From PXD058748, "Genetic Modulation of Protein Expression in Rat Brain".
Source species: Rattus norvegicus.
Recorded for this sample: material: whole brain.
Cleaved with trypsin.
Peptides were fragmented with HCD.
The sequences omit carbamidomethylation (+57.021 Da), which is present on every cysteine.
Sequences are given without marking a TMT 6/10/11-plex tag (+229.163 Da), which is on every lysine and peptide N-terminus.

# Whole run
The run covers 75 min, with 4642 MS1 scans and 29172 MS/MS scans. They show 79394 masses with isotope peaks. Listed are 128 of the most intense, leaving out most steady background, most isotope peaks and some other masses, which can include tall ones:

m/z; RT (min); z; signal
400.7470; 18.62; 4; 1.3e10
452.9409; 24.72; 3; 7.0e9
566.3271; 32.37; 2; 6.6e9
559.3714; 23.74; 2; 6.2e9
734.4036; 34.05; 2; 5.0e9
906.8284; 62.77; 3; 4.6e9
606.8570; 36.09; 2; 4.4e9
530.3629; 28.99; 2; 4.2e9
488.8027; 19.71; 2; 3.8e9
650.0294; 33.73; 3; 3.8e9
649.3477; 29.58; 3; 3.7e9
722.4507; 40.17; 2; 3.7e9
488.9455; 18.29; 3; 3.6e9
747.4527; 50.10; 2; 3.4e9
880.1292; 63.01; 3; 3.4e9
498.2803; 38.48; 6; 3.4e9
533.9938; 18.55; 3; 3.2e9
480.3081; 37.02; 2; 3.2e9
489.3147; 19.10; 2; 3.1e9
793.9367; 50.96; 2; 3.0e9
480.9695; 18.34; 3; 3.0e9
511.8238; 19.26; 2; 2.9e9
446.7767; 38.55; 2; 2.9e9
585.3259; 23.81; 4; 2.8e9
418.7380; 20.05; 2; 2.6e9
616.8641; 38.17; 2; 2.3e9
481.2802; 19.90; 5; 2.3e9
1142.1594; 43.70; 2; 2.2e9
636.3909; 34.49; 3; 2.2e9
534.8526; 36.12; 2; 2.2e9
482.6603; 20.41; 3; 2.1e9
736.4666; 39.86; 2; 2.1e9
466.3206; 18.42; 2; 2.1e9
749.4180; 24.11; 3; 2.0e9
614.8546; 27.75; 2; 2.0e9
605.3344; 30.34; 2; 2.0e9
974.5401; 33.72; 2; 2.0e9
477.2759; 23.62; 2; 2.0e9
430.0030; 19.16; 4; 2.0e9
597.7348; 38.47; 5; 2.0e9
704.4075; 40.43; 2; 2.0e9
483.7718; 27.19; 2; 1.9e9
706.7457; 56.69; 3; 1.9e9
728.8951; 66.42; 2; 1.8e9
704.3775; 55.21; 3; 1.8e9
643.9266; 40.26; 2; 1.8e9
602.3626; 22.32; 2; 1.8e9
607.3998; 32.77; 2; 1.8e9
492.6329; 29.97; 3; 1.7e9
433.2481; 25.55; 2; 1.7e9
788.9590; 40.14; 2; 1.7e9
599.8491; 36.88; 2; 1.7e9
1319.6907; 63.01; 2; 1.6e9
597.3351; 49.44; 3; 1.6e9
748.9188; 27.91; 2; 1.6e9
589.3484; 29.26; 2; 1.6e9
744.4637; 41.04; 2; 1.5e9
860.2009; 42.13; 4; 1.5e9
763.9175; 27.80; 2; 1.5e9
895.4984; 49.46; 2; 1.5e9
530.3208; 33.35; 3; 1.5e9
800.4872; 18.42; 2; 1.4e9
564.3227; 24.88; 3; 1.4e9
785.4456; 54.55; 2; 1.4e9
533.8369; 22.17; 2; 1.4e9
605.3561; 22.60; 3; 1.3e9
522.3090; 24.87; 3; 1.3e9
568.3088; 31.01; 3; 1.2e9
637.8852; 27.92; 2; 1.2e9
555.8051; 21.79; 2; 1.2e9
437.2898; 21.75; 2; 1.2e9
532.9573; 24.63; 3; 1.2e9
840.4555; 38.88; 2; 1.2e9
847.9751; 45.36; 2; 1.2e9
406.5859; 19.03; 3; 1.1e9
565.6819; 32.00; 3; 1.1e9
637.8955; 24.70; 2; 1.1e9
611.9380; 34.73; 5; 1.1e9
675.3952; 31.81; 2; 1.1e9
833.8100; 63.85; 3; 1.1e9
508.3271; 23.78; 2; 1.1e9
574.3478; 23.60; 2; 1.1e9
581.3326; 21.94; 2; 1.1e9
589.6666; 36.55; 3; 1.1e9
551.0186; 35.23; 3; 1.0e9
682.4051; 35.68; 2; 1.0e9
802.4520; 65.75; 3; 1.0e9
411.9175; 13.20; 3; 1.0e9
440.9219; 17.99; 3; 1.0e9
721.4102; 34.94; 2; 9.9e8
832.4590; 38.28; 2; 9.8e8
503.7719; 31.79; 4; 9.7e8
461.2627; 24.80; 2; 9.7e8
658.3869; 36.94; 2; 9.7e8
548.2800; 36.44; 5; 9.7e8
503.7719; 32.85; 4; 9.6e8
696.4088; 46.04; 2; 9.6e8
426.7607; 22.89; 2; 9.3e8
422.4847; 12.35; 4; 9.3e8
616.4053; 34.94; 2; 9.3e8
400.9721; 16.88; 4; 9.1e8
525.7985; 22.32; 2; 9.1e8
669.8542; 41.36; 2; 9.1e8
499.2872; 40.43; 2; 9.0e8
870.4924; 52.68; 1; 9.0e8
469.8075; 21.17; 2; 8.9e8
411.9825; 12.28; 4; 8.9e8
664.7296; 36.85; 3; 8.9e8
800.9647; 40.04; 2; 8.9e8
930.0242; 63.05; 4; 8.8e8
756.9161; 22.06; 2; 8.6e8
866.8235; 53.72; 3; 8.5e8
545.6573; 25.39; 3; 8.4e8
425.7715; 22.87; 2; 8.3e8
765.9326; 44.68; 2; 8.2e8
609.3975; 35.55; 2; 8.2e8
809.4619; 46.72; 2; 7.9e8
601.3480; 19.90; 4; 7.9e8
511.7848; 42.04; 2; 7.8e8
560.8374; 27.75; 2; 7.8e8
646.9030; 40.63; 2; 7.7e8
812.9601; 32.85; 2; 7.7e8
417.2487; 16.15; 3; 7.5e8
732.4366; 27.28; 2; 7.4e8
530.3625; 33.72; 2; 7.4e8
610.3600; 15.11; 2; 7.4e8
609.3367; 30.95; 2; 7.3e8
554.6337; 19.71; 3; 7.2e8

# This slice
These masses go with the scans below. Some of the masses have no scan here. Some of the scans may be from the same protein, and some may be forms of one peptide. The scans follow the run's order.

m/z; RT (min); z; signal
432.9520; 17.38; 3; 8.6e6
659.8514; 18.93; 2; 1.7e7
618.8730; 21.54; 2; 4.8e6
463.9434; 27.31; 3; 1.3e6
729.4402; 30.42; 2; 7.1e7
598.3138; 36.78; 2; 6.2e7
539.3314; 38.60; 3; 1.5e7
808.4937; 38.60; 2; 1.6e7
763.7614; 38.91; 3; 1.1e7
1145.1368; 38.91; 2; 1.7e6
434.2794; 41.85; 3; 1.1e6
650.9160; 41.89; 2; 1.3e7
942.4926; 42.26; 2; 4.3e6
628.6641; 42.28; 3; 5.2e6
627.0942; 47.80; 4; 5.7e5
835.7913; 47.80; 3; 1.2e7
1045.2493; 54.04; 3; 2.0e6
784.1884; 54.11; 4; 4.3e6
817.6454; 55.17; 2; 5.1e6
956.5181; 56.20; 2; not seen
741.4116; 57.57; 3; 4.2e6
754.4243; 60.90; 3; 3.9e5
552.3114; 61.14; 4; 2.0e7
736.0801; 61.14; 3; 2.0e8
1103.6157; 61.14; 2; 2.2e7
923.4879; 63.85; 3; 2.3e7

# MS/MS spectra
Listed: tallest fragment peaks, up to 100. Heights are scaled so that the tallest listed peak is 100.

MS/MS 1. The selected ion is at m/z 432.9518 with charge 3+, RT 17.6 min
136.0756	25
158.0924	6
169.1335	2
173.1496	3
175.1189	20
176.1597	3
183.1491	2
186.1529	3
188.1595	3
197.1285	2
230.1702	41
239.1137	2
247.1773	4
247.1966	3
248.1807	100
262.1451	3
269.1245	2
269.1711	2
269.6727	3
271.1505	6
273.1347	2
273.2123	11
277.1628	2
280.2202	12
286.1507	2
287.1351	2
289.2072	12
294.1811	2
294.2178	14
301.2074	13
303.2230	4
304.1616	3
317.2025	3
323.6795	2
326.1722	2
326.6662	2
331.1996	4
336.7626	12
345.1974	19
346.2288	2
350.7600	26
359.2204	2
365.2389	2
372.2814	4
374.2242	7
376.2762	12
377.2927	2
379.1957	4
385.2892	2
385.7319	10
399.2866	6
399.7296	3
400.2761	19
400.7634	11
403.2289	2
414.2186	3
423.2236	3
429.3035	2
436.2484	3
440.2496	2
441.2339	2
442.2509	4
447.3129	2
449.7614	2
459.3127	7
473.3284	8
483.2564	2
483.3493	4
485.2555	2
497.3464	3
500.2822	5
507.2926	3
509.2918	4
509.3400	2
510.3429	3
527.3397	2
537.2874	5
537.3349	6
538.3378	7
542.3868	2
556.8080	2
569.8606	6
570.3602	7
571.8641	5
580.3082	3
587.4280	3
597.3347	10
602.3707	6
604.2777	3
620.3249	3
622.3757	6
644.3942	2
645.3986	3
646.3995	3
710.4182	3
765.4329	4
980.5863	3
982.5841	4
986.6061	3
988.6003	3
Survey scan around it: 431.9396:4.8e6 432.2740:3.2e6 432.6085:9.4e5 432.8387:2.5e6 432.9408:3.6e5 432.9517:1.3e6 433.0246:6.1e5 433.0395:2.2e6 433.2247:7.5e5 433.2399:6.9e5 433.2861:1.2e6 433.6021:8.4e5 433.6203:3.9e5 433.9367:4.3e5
Peptide call: KLPPVER (prob. 99%)
Protein: Transmembrane protein 143 (Tmem143, D3ZSD8)
Fragment annotation: 158.0924 [y1-NH3], 175.1189 [y1], 230.1702 [cleaved tag], 286.1507 [y2-H2O], 287.1351 [y2-NH3], 294.2178 [b1²⁺], 304.1616 [y2], 350.7600 [b2²⁺], 399.2866 [b3²⁺], 403.2289 [y3], 483.2564 [y4-NH3], 497.3464 [b5²⁺], 500.2822 [y4], 580.3082 [y5-NH3], 587.4280 [b1], 597.3347 [y5], 710.4182 [y6]

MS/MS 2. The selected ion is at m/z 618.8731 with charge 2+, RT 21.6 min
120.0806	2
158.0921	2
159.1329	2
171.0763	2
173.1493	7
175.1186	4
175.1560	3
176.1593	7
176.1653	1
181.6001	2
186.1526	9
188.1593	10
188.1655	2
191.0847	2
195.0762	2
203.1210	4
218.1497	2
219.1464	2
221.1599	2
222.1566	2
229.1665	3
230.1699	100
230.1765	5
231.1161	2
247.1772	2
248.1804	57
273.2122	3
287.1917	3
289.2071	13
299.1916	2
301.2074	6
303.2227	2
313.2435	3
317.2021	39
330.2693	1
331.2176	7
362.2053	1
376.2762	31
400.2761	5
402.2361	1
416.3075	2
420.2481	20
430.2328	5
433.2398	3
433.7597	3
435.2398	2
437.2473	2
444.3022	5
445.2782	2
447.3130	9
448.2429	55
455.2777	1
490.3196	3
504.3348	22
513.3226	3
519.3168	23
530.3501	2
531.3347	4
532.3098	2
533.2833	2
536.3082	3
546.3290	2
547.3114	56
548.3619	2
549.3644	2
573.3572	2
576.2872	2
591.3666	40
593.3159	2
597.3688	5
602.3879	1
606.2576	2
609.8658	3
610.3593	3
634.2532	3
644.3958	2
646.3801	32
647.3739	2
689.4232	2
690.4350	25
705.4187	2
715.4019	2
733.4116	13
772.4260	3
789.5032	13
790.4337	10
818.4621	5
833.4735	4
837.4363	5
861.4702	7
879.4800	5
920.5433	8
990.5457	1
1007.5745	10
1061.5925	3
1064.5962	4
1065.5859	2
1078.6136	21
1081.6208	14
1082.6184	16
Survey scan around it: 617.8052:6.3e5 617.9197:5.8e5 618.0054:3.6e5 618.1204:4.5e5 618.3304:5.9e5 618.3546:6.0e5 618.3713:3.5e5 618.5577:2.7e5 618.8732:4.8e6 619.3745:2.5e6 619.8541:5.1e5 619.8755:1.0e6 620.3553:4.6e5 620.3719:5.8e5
Peptide call: SMVVSGAK (prob. 99%)
Protein: DNA-directed RNA polymerase subunit (Polr2a, D4A5A6)
Fragment annotation: 203.1210 [internal MV-CO], 230.1699 [cleaved tag], 231.1161 [internal MV], 289.2071 [a1], 317.2021 [b1], 376.2762 [y1], 420.2481 [a2], 430.2328 [b2-H2O], 447.3130 [y2], 448.2429 [b2], 504.3348 [y3], 519.3168 [a3], 547.3114 [b3], 573.3572 [y4-H2O], 591.3666 [y4], 609.8658 [prec-H2O²⁺], 610.3593 [prec-NH3²⁺], 646.3801 [b4], 690.4350 [y5], 705.4187 [a5], 715.4019 [b5-H2O], 733.4116 [b5], 772.4260 [b6-H2O], 789.5032 [y6], 790.4337 [b6], 833.4735 [a7], 861.4702 [b7], 920.5433 [y7]

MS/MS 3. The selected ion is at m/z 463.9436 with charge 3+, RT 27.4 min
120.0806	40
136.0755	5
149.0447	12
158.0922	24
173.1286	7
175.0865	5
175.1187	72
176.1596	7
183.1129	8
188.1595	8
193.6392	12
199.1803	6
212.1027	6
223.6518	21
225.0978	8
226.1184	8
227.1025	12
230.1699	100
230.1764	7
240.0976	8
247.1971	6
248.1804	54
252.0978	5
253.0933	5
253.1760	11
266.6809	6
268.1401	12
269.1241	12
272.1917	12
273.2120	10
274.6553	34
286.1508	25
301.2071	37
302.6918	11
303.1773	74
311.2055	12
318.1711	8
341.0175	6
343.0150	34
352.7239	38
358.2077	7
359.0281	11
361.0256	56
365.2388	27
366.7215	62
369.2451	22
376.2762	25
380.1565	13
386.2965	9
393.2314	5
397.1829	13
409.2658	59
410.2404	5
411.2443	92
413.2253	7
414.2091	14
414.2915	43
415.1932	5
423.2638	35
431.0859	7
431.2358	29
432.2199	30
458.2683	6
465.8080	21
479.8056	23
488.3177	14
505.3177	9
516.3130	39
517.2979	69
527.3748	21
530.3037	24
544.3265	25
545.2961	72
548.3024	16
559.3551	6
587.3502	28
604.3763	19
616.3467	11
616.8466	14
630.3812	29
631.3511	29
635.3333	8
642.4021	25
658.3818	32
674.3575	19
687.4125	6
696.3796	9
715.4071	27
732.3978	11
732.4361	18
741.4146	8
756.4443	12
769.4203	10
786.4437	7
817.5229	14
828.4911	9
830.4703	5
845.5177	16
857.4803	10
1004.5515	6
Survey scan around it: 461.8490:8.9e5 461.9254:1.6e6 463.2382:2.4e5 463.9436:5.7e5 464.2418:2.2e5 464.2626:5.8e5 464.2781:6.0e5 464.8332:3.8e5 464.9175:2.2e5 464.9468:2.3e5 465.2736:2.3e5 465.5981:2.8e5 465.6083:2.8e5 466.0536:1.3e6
Peptide call: RFAQLIEQR (prob. 99%)
Protein: Lysophosphatidic acid phosphatase type 6 (Acp6, F6Q1U6)
Fragment annotation: 120.0806 [imm F], 158.0922 [y1-NH3], 175.1187 [y1], 193.6392 [b1²⁺], 230.1699 [cleaved tag], 286.1508 [y2-NH3], 302.6918 [b3²⁺], 303.1773 [y2], 358.2077 [b4-NH3²⁺], 366.7215 [b4²⁺], 414.2091 [y3-H2O], 415.1932 [y3-NH3], 423.2638 [b5²⁺], 432.2199 [y3], 458.2683 [prec-NH3³⁺], 479.8056 [b6²⁺], 516.3130 [b2-NH3], 544.3265 [b7²⁺], 587.3502 [b3-NH3], 604.3763 [b3], 658.3818 [y5], 715.4071 [b4-NH3], 732.4361 [b4], 769.4203 [y6-NH3], 786.4437 [y6], 817.5229 [a5], 828.4911 [b5-NH3], 845.5177 [b5], 857.4803 [y7], 1004.5515 [y8]

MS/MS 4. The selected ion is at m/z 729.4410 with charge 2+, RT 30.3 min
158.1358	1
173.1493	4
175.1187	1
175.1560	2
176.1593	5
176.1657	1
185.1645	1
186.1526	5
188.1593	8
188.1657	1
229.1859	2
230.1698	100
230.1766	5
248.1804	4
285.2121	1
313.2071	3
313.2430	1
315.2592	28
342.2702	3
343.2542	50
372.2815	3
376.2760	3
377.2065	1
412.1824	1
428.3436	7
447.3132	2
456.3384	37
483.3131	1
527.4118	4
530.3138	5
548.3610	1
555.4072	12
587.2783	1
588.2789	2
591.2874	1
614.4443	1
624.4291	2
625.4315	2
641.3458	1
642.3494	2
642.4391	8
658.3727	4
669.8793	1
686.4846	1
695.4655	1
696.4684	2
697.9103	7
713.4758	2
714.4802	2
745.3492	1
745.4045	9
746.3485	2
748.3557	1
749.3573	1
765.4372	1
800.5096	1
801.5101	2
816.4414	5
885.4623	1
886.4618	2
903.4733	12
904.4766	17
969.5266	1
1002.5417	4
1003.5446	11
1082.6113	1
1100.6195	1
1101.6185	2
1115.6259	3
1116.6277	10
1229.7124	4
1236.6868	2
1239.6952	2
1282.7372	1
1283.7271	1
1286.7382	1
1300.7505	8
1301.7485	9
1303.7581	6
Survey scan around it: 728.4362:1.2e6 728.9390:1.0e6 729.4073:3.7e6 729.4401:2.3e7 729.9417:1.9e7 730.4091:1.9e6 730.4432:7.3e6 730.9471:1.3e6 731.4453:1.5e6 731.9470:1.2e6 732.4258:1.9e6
Peptide call: unassigned

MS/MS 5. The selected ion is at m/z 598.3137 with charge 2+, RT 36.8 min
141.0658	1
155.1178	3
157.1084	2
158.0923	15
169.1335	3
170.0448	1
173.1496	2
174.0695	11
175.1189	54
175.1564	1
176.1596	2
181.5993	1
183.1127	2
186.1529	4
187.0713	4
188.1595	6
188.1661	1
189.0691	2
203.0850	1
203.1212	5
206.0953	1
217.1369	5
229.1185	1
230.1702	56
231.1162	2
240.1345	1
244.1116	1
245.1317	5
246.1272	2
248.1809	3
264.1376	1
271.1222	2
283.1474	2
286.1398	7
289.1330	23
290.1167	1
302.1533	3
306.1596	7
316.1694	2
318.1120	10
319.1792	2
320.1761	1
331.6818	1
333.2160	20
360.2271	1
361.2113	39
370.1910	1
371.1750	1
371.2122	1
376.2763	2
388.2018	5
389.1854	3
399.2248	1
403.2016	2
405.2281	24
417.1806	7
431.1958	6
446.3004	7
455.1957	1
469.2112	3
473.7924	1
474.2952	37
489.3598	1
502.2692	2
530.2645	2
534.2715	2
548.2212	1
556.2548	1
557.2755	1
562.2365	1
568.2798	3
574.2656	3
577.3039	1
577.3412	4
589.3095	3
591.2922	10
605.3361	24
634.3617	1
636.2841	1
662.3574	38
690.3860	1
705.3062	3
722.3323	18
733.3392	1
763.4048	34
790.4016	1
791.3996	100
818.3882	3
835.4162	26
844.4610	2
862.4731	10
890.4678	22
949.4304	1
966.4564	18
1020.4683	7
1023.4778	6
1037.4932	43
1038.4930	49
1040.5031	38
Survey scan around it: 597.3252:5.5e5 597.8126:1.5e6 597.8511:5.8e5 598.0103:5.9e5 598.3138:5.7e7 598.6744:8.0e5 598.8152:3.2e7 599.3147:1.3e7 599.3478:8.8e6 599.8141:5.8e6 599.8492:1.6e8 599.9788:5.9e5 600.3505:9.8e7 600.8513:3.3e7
Peptide call: MLMGEVMR (prob. 99%)
Protein: V-type proton ATPase subunit D (Atp6v1d, A0A8I6A161)
Fragment annotation: 157.1084 [y1-H2O], 158.0923 [y1-NH3], 175.1189 [y1], 187.0713 [internal GE], 189.0691 [internal MG], 203.1212 [internal VM-CO], 217.1369 [internal LM-CO], 229.1185 [internal EV], 230.1702 [cleaved tag], 231.1162 [internal VM], 245.1317 [internal LM], 286.1398 [internal GEV], 289.1330 [y2-NH3], 302.1533 [internal LMG], 306.1596 [y2], 318.1120 [internal MGE], 333.2160 [a1], 361.2113 [b1], 388.2018 [y3-NH3], 405.2281 [y3], 417.1806 [internal MGEV], 431.1958 [internal LMGE], 446.3004 [a2], 474.2952 [b2], 534.2715 [y4], 574.2656 [y5-NH3], 577.3412 [a3], 589.3095 [prec-H2O²⁺], 591.2922 [y5], 605.3361 [b3], 634.3617 [a4], 662.3574 [b4], 705.3062 [y6-NH3], 722.3323 [y6], 763.4048 [a5], 791.3996 [b5], 818.3882 [y7-NH3], 835.4162 [y7], 862.4731 [a6], 890.4678 [b6]

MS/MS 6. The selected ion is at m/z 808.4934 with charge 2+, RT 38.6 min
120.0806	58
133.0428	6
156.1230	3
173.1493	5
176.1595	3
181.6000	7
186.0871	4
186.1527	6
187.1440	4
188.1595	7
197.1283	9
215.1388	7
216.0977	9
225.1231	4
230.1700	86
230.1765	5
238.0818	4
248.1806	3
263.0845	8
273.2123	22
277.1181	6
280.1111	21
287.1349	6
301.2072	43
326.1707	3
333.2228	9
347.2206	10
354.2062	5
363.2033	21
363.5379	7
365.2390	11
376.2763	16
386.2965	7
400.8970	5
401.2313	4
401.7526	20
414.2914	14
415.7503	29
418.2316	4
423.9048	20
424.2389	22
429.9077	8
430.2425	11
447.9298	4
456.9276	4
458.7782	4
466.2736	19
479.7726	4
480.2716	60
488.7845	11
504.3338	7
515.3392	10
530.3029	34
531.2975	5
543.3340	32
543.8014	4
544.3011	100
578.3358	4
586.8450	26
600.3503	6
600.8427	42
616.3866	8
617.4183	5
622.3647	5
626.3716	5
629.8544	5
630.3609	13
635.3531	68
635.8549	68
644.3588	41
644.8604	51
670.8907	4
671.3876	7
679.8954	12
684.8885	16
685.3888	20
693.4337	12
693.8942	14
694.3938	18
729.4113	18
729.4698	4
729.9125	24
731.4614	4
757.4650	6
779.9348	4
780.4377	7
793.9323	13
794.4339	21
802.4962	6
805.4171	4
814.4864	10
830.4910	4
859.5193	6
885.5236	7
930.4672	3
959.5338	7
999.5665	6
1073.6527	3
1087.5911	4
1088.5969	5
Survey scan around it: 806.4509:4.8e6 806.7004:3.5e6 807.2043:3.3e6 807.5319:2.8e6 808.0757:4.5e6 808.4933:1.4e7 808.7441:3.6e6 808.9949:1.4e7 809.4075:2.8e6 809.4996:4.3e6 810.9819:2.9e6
Peptide call: ALETIGANLQK (prob. 99%)
Protein: Regulatory associated protein of MTOR, complex 1 (Rptor, D3ZDU2)
Fragment annotation: 230.1700 [cleaved tag], 273.2123 [a1], 301.2072 [b1], 376.2763 [y1], 386.2965 [a2], 401.7526 [y5²⁺], 414.2914 [b2], 504.3338 [y2], 515.3392 [a3], 543.3340 [b3], 617.4183 [y3], 626.3716 [b4-H2O], 729.4698 [a5], 731.4614 [y4], 757.4650 [b5], 802.4962 [y5], 814.4864 [b6], 859.5193 [y6], 885.5236 [b7], 999.5665 [b8], 1073.6527 [y8]

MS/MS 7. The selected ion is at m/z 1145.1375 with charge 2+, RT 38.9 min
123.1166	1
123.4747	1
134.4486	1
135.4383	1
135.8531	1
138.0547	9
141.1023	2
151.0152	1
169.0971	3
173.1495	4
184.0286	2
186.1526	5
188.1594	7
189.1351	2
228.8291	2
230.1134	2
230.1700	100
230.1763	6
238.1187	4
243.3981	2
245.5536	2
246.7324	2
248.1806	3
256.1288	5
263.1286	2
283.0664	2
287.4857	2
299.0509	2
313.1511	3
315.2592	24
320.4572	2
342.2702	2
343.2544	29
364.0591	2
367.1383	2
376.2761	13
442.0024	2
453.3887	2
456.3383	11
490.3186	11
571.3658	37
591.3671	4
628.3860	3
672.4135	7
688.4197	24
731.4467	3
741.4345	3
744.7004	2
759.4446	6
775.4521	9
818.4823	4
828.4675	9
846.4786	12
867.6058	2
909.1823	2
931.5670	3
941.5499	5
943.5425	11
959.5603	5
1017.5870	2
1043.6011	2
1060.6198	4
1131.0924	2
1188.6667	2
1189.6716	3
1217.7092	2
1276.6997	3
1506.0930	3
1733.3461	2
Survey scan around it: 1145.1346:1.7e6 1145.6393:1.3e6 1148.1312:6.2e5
Peptide call: ILDTSSLTQSAPASPTNK (prob. 98%)
Protein: Regulatory associated protein of MTOR, complex 1 (Rptor, D3ZDU2)
Fragment annotation: 141.1023 [internal AP-CO], 169.0971 [internal AP], 230.1134 [internal TQ], 230.1700 [cleaved tag], 238.1187 [internal SAP-H2O], 256.1288 [internal SAP], 313.1511 [internal PTN], 315.2592 [a1], 343.2544 [b1], 376.2761 [y1], 456.3383 [b2], 490.3186 [y2], 571.3658 [b3], 591.3671 [y3], 672.4135 [b4], 688.4197 [y4], 731.4467 [a5], 741.4345 [b5-H2O], 759.4446 [b5], 775.4521 [y5], 818.4823 [a6], 828.4675 [b6-H2O], 846.4786 [b6], 931.5670 [a7], 941.5499 [b7-H2O], 943.5425 [y7], 959.5603 [b7], 1188.6667 [b9], 1189.6716 [b9 13C]

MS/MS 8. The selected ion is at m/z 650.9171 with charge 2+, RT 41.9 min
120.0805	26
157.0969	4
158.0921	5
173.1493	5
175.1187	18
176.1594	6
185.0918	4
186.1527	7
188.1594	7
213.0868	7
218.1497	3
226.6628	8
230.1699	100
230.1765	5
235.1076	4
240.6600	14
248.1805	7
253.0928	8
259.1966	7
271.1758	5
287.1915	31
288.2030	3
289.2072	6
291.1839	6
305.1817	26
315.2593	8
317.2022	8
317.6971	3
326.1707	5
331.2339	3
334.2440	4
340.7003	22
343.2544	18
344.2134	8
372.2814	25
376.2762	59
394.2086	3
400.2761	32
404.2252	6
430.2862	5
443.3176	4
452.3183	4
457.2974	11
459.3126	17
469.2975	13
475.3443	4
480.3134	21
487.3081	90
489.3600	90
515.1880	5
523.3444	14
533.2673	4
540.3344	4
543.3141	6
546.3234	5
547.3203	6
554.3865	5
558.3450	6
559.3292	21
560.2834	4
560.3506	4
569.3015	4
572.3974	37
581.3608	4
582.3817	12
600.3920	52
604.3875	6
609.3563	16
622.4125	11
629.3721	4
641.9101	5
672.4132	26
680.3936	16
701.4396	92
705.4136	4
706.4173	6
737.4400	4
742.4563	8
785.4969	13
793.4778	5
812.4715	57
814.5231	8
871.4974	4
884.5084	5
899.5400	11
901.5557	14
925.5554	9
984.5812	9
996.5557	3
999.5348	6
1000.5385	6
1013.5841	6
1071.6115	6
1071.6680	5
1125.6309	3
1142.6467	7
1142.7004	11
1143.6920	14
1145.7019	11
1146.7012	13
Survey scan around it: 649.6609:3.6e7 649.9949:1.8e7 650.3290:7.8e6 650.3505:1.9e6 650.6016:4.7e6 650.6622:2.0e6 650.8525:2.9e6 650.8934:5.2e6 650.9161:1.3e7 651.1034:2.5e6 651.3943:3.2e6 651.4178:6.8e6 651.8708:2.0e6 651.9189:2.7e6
Peptide call: GLSLPDIK (prob. 99%)
Protein: Regulator of G-protein signaling 14 (Rgs14, O08773)
Fragment annotation: 185.0918 [internal PD-CO], 213.0868 [internal PD], 230.1699 [cleaved tag], 259.1966 [a1], 287.1915 [b1], 326.1707 [internal LPD], 372.2814 [a2], 376.2762 [y1], 400.2761 [b2], 459.3126 [a3], 469.2975 [b3-H2O], 487.3081 [b3], 489.3600 [y2], 572.3974 [a4], 582.3817 [b4-H2O], 600.3920 [b4], 604.3875 [y3], 641.9101 [prec-H2O²⁺], 701.4396 [y4], 812.4715 [b6], 814.5231 [y5], 901.5557 [y6], 925.5554 [b7]
Apparently also in the isolation window: NITFFSTNCVEGTAR, charge 3, m/z 649.33; its peaks: 175.1187 [y1], 404.2252 [y4], 457.2974 [b2], 533.2673 [y5], 558.3450 [b3], 705.4136 [b4]

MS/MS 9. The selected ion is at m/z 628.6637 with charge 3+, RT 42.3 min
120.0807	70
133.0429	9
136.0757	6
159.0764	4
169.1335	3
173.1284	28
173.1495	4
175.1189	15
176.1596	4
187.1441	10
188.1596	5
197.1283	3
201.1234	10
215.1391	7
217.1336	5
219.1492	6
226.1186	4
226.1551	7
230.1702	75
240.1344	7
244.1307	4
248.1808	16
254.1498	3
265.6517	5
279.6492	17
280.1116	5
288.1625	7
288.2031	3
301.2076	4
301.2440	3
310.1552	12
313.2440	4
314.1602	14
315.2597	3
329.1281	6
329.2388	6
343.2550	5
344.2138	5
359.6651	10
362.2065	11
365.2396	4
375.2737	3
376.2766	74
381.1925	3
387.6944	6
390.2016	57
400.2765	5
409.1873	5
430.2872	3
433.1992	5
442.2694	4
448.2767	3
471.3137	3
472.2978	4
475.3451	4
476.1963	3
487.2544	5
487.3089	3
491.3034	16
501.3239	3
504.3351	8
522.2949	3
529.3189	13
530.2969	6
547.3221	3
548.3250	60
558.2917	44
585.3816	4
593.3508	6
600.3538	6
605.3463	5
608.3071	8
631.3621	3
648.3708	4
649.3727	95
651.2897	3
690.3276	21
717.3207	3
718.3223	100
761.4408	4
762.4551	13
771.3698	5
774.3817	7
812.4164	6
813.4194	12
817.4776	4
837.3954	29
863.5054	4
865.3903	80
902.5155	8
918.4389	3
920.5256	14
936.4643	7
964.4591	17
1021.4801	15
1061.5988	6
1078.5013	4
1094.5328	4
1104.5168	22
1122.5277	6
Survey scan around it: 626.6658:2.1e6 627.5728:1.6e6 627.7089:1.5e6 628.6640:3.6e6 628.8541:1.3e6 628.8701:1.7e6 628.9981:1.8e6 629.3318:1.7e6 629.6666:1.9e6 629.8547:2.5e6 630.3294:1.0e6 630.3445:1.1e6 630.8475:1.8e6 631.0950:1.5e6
Peptide call: CPACFVGTITGDK (prob. 99%)
Protein: Phosphoribosylformylglycinamidine synthase (Pfas, D4AB17)
Fragment annotation: 120.0807 [imm F], 133.0429 [imm C(cam)], 159.0764 [internal GT], 187.1441 [internal TI-CO], 197.1283 [internal TI-H2O], 215.1391 [internal TI], 230.1702 [cleaved tag], 329.1281 [internal PAC], 362.2065 [a1], 376.2766 [y1], 390.2016 [b1], 476.1963 [internal PACF], 487.2544 [b2], 491.3034 [y2], 530.2969 [a3], 548.3250 [y3], 558.2917 [b3], 631.3621 [y4-H2O], 649.3727 [y4], 690.3276 [a4], 718.3223 [b4], 762.4551 [y5], 837.3954 [a5], 863.5054 [y6], 865.3903 [b5], 902.5155 [y7-H2O], 920.5256 [y7], 936.4643 [a6], 964.4591 [b6], 1021.4801 [b7], 1094.5328 [a8], 1104.5168 [b8-H2O], 1122.5277 [b8]

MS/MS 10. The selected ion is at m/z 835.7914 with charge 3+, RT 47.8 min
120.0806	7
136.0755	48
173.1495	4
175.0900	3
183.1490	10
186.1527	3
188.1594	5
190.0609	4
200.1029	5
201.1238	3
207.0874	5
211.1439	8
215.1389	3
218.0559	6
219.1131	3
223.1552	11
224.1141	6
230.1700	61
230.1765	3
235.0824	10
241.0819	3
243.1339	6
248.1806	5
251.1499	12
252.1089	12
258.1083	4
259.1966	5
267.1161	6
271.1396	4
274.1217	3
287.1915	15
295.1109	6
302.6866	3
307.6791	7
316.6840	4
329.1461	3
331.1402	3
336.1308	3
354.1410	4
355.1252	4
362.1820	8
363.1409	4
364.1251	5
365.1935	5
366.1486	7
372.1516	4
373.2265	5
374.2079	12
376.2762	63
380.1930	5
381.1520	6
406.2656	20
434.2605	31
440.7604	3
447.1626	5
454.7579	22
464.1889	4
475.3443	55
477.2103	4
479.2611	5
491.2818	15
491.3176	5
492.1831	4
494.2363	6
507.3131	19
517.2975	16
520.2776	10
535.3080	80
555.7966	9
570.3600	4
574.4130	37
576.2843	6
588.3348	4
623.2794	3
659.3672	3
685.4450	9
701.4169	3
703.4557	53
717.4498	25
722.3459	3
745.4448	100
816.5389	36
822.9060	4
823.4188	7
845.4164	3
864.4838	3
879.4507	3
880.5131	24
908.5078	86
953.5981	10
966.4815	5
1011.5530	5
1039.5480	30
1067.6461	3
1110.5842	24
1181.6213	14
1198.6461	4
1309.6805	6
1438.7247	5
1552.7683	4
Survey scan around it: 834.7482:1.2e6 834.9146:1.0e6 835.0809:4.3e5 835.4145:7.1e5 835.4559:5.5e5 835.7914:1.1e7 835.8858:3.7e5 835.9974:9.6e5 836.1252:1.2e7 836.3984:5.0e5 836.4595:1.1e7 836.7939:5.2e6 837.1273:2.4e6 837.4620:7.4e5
Peptide call: GFTPLYMAAQENHLEVVK (prob. 99%)
Protein: Ankyrin 1 (Ank1, A0A8I5ZJ94)
Fragment annotation: 120.0806 [imm F], 136.0755 [imm Y], 183.1490 [internal PL-CO], 200.1029 [internal AQ], 211.1439 [internal PL], 215.1389 [internal LE-CO], 223.1552 [internal HL-CO], 224.1141 [internal NH-CO], 230.1700 [cleaved tag], 243.1339 [internal LE], 251.1499 [internal HL], 252.1089 [internal NH], 258.1083 [internal QE], 259.1966 [a1], 267.1161 [internal YM-CO], 271.1396 [internal AAQ], 274.1217 [internal MAA], 287.1915 [b1], 295.1109 [internal YM], 329.1461 [internal AQE], 354.1410 [internal QEN-H2O], 362.1820 [internal HLE-H2O], 363.1409 [internal ENH-H2O], 365.1935 [internal NHL], 366.1486 [internal YMA], 372.1516 [internal QEN], 374.2079 [internal PLY], 376.2762 [y1], 380.1930 [internal HLE], 381.1520 [internal ENH], 406.2656 [a2], 434.2605 [b2], 475.3443 [y2], 479.2611 [internal HLEV], 494.2363 [internal ENHL], 507.3131 [a3], 517.2975 [b3-H2O], 535.3080 [b3], 574.4130 [y3], 576.2843 [internal PLYMA], 685.4450 [y4-H2O], 703.4557 [y4], 717.4498 [a5], 745.4448 [b5], 816.5389 [y5], 845.4164 [b13²⁺], 880.5131 [a6], 908.5078 [b6], 953.5981 [y6], 966.4815 [b15²⁺], 1011.5530 [a7], 1039.5480 [b7], 1067.6461 [y7], 1110.5842 [b8], 1181.6213 [b9], 1309.6805 [b10], 1438.7247 [b11], 1552.7683 [b12]

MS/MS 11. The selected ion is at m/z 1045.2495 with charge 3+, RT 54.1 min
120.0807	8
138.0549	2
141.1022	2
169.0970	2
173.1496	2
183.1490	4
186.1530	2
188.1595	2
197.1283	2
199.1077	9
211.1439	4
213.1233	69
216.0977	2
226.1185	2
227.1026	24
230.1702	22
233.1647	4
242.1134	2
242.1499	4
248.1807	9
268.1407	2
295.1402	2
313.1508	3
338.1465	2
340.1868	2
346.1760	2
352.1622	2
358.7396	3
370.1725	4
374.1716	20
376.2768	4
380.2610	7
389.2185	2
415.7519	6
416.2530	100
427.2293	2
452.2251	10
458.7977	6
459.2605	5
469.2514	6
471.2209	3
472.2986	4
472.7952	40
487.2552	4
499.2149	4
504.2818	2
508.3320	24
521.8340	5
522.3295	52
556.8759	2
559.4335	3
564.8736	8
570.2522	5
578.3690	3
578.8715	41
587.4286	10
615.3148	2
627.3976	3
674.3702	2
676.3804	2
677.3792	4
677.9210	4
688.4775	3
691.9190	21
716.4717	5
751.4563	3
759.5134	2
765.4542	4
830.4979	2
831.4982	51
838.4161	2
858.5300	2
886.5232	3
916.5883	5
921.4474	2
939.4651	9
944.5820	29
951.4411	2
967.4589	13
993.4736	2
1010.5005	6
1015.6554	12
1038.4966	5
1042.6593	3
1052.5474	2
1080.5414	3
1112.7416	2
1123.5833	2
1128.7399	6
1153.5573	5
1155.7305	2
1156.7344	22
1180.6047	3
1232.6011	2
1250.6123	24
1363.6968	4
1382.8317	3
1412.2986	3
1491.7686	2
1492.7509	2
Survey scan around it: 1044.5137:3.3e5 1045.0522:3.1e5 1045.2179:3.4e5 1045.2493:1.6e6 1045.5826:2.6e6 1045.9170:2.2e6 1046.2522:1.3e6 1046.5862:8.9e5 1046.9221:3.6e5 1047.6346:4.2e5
Peptide call: KEDLVLPEFLQLPSQRPGSQEAPP (prob. 99%)
Protein: Regulator of G-protein signaling 14 (Rgs14, O08773)
Fragment annotation: 120.0807 [imm F], 141.1022 [internal AP-CO], 169.0970 [internal AP], 183.1490 [internal LP-CO], 199.1077 [internal PE-CO], 211.1439 [internal LP], 213.1233 [y2], 216.0977 [internal SQ], 227.1026 [internal PE], 230.1702 [cleaved tag], 242.1134 [internal PGS], 242.1499 [internal LQ], 295.1402 [internal PSQ-H2O], 313.1508 [internal PSQ], 340.1868 [internal LPE], 358.7396 [b2²⁺], 370.1725 [internal PGSQ], 374.1716 [internal PEF], 389.2185 [internal FLQ], 416.2530 [b3²⁺], 469.2514 [internal PSQR], 472.7952 [b4²⁺], 487.2552 [internal LPEF], 499.2149 [internal PGSQE], 522.3295 [b5²⁺], 559.4335 [a1], 570.2522 [internal PGSQEA], 578.8715 [b6²⁺], 587.4286 [b1], 615.3148 [internal PEFLQ], 627.3976 [b7²⁺], 688.4775 [a2], 691.9190 [b8²⁺], 716.4717 [b2], 765.4542 [b9²⁺], 831.4982 [b3], 916.5883 [a4], 921.4474 [y9-NH3], 944.5820 [b4], 1128.7399 [a6], 1153.5573 [y11], 1156.7344 [b6], 1232.6011 [y12-H2O], 1250.6123 [y12], 1363.6968 [y13], 1382.8317 [b8], 1491.7686 [y14]

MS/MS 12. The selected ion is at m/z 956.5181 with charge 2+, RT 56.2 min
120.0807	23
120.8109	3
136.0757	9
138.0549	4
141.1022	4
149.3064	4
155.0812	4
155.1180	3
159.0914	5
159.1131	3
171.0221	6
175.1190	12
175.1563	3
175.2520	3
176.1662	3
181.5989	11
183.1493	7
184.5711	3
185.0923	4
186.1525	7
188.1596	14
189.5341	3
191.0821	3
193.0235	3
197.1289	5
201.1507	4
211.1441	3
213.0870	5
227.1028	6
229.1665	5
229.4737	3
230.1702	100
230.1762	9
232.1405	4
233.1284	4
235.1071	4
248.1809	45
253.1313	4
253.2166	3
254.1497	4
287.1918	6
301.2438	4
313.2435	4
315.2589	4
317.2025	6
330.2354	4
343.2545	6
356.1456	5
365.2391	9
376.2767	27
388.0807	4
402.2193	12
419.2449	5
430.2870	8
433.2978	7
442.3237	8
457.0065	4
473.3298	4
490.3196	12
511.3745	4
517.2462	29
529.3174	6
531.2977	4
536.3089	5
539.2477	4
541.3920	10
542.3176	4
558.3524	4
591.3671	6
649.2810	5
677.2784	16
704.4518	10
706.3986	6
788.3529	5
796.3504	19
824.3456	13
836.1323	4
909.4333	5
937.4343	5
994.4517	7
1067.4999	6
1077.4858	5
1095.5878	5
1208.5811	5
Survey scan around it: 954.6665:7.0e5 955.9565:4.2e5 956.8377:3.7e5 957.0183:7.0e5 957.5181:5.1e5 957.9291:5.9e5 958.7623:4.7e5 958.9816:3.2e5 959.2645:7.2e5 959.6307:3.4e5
Peptide call: GDDCFLGTLLTGGK (prob. 99%)
Protein: Dynein axonemal assembly factor 9 (Dnaaf9, A0ABK0LQG3)
Fragment annotation: 120.0807 [imm F], 230.1702 [cleaved tag], 287.1918 [b1], 376.2767 [y1], 402.2193 [b2], 433.2978 [y2], 490.3196 [y3], 517.2462 [b3], 591.3671 [y4], 649.2810 [a4], 677.2784 [b4], 704.4518 [y5], 796.3504 [a5], 824.3456 [b5], 909.4333 [a6], 937.4343 [b6], 994.4517 [b7], 1077.4858 [b8-H2O], 1208.5811 [b9]

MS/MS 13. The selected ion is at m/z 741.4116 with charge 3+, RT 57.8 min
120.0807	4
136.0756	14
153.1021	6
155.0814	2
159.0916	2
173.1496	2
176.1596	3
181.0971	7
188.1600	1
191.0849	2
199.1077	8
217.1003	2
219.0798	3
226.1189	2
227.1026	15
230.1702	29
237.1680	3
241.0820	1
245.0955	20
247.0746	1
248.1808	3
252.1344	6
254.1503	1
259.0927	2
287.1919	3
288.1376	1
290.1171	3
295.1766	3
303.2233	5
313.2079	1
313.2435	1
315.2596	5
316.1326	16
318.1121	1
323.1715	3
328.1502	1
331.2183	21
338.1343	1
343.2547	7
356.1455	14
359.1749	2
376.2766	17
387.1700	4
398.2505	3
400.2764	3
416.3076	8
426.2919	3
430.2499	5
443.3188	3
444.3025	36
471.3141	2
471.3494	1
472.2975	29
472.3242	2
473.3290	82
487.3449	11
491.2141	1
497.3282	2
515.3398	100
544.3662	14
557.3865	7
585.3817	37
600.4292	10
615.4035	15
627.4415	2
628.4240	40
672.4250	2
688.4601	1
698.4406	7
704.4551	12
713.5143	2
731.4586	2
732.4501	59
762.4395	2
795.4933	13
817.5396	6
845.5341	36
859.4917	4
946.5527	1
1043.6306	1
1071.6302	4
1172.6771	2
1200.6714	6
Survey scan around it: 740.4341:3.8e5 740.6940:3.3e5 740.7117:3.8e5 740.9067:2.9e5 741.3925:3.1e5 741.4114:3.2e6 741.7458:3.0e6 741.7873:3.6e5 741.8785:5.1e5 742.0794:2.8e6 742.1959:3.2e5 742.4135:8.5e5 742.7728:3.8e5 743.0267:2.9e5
Peptide call: LELFLPEEYPM(+15.99)AAPK (prob. 99%)
Protein: Ubiquitin-conjugating enzyme E2 N (Ube2n, Q9EQX9)
Fragment annotation: 120.0807 [imm F], 136.0756 [imm Y], 191.0849 [internal M(+15.99)A-CO], 199.1077 [internal PE-CO], 217.1003 [internal PM(+15.99)-CO], 219.0798 [internal M(+15.99)A], 227.1026 [internal PE], 230.1702 [cleaved tag], 237.1680 [y2²⁺], 241.0820 [internal EE-H2O], 245.0955 [internal PM(+15.99)], 259.0927 [internal EE], 290.1171 [internal M(+15.99)AA], 315.2596 [a1], 316.1326 [internal PM(+15.99)A], 338.1343 [internal PEE-H2O], 343.2547 [b1], 356.1455 [internal PEE], 376.2766 [y1], 387.1700 [internal PM(+15.99)AA], 398.2505 [y6-CH4SO²⁺], 430.2499 [y6²⁺], 444.3025 [a2], 472.2975 [b2], 473.3290 [y2], 544.3662 [y3], 557.3865 [a3], 585.3817 [b3], 615.4035 [y4], 698.4406 [y5-CH4SO], 704.4551 [a4], 732.4501 [b4], 762.4395 [y5], 795.4933 [y6-CH4SO], 817.5396 [a5], 845.5341 [b5], 859.4917 [y6], 1043.6306 [a7], 1071.6302 [b7], 1172.6771 [a8], 1200.6714 [b8]

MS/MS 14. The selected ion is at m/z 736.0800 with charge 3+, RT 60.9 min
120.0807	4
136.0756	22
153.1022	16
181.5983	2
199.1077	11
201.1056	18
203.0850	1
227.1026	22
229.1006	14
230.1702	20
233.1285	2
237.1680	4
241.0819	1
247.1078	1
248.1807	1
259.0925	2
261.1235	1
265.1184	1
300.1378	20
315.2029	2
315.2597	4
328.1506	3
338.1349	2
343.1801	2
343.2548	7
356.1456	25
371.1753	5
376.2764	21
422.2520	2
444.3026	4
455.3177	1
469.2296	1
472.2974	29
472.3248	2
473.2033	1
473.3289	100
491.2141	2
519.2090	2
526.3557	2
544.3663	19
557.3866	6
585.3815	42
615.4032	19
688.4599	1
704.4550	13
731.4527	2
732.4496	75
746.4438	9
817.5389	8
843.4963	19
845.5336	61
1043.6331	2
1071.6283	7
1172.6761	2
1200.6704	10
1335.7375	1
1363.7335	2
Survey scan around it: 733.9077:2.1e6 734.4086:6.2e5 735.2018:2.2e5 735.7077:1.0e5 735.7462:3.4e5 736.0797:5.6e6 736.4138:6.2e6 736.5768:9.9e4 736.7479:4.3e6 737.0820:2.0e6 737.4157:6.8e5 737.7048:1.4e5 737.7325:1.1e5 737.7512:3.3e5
Against scan 13, the neutral mass is about 15.99 Da lighter. Recurring here: that scan's b5, b7, b8, y1, y2, y2²⁺, y3 and y4. Shifted by that mass, divided by the ion's charge: that scan's y5 to 746.4438, y6 to 843.4963, y6²⁺ to 422.2520.
Peptide call: LELFLPEEYPMAAPK (prob. 99%)
Protein: Ubiquitin-conjugating enzyme E2 N (Ube2n, Q9EQX9)
Fragment annotation: 120.0807 [imm F], 136.0756 [imm Y], 199.1077 [internal PE-CO], 201.1056 [internal PM-CO], 203.0850 [internal MA], 227.1026 [internal PE], 229.1006 [internal PM], 230.1702 [cleaved tag], 233.1285 [internal YP-CO], 237.1680 [y2²⁺], 241.0819 [internal EE-H2O], 259.0925 [internal EE], 261.1235 [internal YP], 300.1378 [internal PMA], 315.2597 [a1], 338.1349 [internal PEE-H2O], 343.2548 [b1], 356.1456 [internal PEE], 371.1753 [internal PMAA], 376.2764 [y1], 422.2520 [y6²⁺], 444.3026 [a2], 455.3177 [y2-H2O], 469.2296 [internal LPEE], 472.2974 [b2], 473.3289 [y2], 519.2090 [internal PEEY], 526.3557 [y3-H2O], 544.3663 [y3], 557.3866 [a3], 585.3815 [b3], 615.4032 [y4], 704.4550 [a4], 732.4496 [b4], 746.4438 [y5], 817.5389 [a5], 843.4963 [y6], 845.5336 [b5], 1043.6331 [a7], 1071.6283 [b7], 1172.6761 [a8], 1200.6704 [b8], 1335.7375 [a9], 1363.7335 [b9]

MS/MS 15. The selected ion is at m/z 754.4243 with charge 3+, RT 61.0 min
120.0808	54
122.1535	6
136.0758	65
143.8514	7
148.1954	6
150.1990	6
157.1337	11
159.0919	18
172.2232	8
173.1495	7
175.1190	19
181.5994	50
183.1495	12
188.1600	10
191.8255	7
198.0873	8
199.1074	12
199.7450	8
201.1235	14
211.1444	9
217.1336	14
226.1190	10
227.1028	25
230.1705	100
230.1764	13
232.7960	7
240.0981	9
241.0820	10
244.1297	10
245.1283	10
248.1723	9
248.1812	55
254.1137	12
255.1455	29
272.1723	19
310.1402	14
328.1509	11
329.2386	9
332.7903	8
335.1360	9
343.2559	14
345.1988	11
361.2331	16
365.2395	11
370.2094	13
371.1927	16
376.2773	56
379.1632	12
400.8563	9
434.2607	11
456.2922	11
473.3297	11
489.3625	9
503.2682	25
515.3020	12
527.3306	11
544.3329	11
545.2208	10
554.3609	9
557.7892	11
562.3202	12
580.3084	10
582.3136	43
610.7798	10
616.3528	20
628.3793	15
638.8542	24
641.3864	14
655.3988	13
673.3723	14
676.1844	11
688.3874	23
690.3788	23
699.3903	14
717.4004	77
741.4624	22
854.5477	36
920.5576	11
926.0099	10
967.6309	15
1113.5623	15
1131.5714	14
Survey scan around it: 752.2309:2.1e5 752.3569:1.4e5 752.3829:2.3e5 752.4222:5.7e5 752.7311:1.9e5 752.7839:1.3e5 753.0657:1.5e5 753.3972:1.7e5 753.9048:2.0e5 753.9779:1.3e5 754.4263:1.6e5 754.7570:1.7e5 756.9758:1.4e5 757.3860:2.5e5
Peptide call: DGTITPETSYIILTAAIPR (prob. 99%)
Protein: Dynein axonemal assembly factor 9 (Dnaaf9, A0ABK0LQG3)
Fragment annotation: 136.0758 [imm Y], 175.1190 [y1], 226.1190 [internal TAA-H2O], 230.1705 [cleaved tag], 244.1297 [internal TAA], 255.1455 [y2-NH3], 272.1723 [y2], 310.1402 [internal TPE-H2O], 328.1509 [internal TPE], 345.1988 [b1], 456.2922 [y4], 503.2682 [b3], 527.3306 [y5], 616.3528 [b4], 628.3793 [y6], 699.3903 [b5-H2O], 717.4004 [b5], 741.4624 [y7], 854.5477 [y8], 967.6309 [y9], 1113.5623 [b9-H2O], 1131.5714 [b9]

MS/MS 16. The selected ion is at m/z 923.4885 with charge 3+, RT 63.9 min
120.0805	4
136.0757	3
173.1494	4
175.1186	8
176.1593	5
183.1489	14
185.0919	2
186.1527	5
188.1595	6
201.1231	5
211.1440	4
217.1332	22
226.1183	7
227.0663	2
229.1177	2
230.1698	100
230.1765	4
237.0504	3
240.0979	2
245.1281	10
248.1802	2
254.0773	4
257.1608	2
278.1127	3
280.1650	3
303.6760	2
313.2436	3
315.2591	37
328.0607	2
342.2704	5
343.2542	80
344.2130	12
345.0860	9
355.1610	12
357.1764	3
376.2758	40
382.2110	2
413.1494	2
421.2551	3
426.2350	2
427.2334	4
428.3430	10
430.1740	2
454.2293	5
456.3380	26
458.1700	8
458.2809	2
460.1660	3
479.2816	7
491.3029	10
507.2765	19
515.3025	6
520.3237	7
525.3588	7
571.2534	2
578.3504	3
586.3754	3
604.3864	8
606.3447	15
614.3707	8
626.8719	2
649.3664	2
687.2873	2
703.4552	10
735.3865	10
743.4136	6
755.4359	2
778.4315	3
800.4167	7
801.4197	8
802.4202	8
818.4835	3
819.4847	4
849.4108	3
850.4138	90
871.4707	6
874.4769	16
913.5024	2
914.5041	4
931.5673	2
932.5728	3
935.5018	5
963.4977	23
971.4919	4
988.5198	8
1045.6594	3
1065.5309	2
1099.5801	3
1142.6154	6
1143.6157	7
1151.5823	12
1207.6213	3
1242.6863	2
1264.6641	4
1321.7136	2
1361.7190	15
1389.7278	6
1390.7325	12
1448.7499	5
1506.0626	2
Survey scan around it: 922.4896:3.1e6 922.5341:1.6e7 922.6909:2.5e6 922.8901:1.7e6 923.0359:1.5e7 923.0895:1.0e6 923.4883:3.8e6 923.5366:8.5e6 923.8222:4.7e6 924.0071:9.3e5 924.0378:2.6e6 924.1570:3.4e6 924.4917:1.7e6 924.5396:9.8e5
Peptide call: NYVEDIPFLSPIYNPQEVFVR (prob. 99%)
Protein: Lysophosphatidic acid phosphatase type 6 (Acp6, F6Q1U6)
Fragment annotation: 120.0805 [imm F], 136.0757 [imm Y], 175.1186 [y1], 230.1698 [cleaved tag], 257.1608 [y2-NH3], 344.2130 [b1], 355.1610 [internal PQE], 357.1764 [internal QEV], 421.2551 [y3], 454.2293 [internal PQEV], 479.2816 [a2], 507.2765 [b2], 520.3237 [y4], 578.3504 [a3], 606.3447 [b3], 649.3664 [y5], 735.3865 [b4], 850.4138 [b5], 874.4769 [y7], 935.5018 [a6], 963.4977 [b6], 971.4919 [y8-NH3], 988.5198 [y8], 1151.5823 [y9], 1207.6213 [b8], 1264.6641 [y10], 1361.7190 [y11], 1389.7278 [b10-H2O], 1448.7499 [y12]

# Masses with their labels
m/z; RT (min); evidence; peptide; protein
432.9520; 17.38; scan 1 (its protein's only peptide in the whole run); KLPPVER; Tmem143 (rests on one peptide)
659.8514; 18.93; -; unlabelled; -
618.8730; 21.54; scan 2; SMVVSGAK; Polr2a
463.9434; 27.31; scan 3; RFAQLIEQR; Acp6
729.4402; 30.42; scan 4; unlabelled; -
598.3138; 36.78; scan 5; MLMGEVMR; Atp6v1d
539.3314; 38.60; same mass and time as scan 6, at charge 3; ALETIGANLQK; Rptor
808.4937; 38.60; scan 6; ALETIGANLQK; Rptor
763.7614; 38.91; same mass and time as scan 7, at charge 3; ILDTSSLTQSAPASPTNK; Rptor
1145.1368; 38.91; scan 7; ILDTSSLTQSAPASPTNK; Rptor
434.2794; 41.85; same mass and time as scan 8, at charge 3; GLSLPDIK; Rgs14
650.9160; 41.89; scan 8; GLSLPDIK; Rgs14
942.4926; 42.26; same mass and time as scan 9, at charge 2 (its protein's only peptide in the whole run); CPACFVGTITGDK; Pfas (rests on one peptide)
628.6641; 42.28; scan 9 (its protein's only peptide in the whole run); CPACFVGTITGDK; Pfas (rests on one peptide)
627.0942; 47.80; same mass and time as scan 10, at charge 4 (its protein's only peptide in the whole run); GFTPLYMAAQENHLEVVK; Ank1 (rests on one peptide)
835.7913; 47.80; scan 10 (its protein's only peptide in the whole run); GFTPLYMAAQENHLEVVK; Ank1 (rests on one peptide)
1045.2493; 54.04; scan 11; KEDLVLPEFLQLPSQRPGSQEAPP; Rgs14
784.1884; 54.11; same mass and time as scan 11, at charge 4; KEDLVLPEFLQLPSQRPGSQEAPP; Rgs14
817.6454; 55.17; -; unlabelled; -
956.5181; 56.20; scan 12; GDDCFLGTLLTGGK; Dnaaf9
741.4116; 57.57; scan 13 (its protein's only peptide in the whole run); LELFLPEEYPM(+15.99)AAPK; Ube2n (rests on one peptide)
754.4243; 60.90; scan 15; DGTITPETSYIILTAAIPR; Dnaaf9
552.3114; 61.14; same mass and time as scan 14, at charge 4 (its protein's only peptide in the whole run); LELFLPEEYPMAAPK; Ube2n (rests on one peptide)
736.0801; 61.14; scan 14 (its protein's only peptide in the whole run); LELFLPEEYPMAAPK; Ube2n (rests on one peptide)
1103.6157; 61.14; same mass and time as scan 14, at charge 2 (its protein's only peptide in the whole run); LELFLPEEYPMAAPK; Ube2n (rests on one peptide)
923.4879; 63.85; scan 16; NYVEDIPFLSPIYNPQEVFVR; Acp6

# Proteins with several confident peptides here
- Scans 3 and 16: 2 peptides of Lysophosphatidic acid phosphatase type 6 (Acp6, F6Q1U6). These scans cover residues 130-150 and 259-267 of its 413 residues.
- Scans 6 and 7: 2 peptides of Regulatory associated protein of MTOR, complex 1 (Rptor, D3ZDU2). These scans cover residues 116-126 and 868-885 of its 1353 residues.
- Scans 8 and 11: 2 peptides of Regulator of G-protein signaling 14 (Rgs14, O08773). These scans cover residues 334-341 and 521-544 of its 544 residues.
- Scans 12 and 15: 2 peptides of Dynein axonemal assembly factor 9 (Dnaaf9, A0ABK0LQG3). These scans cover residues 490-508 and 531-544 of its 1187 residues.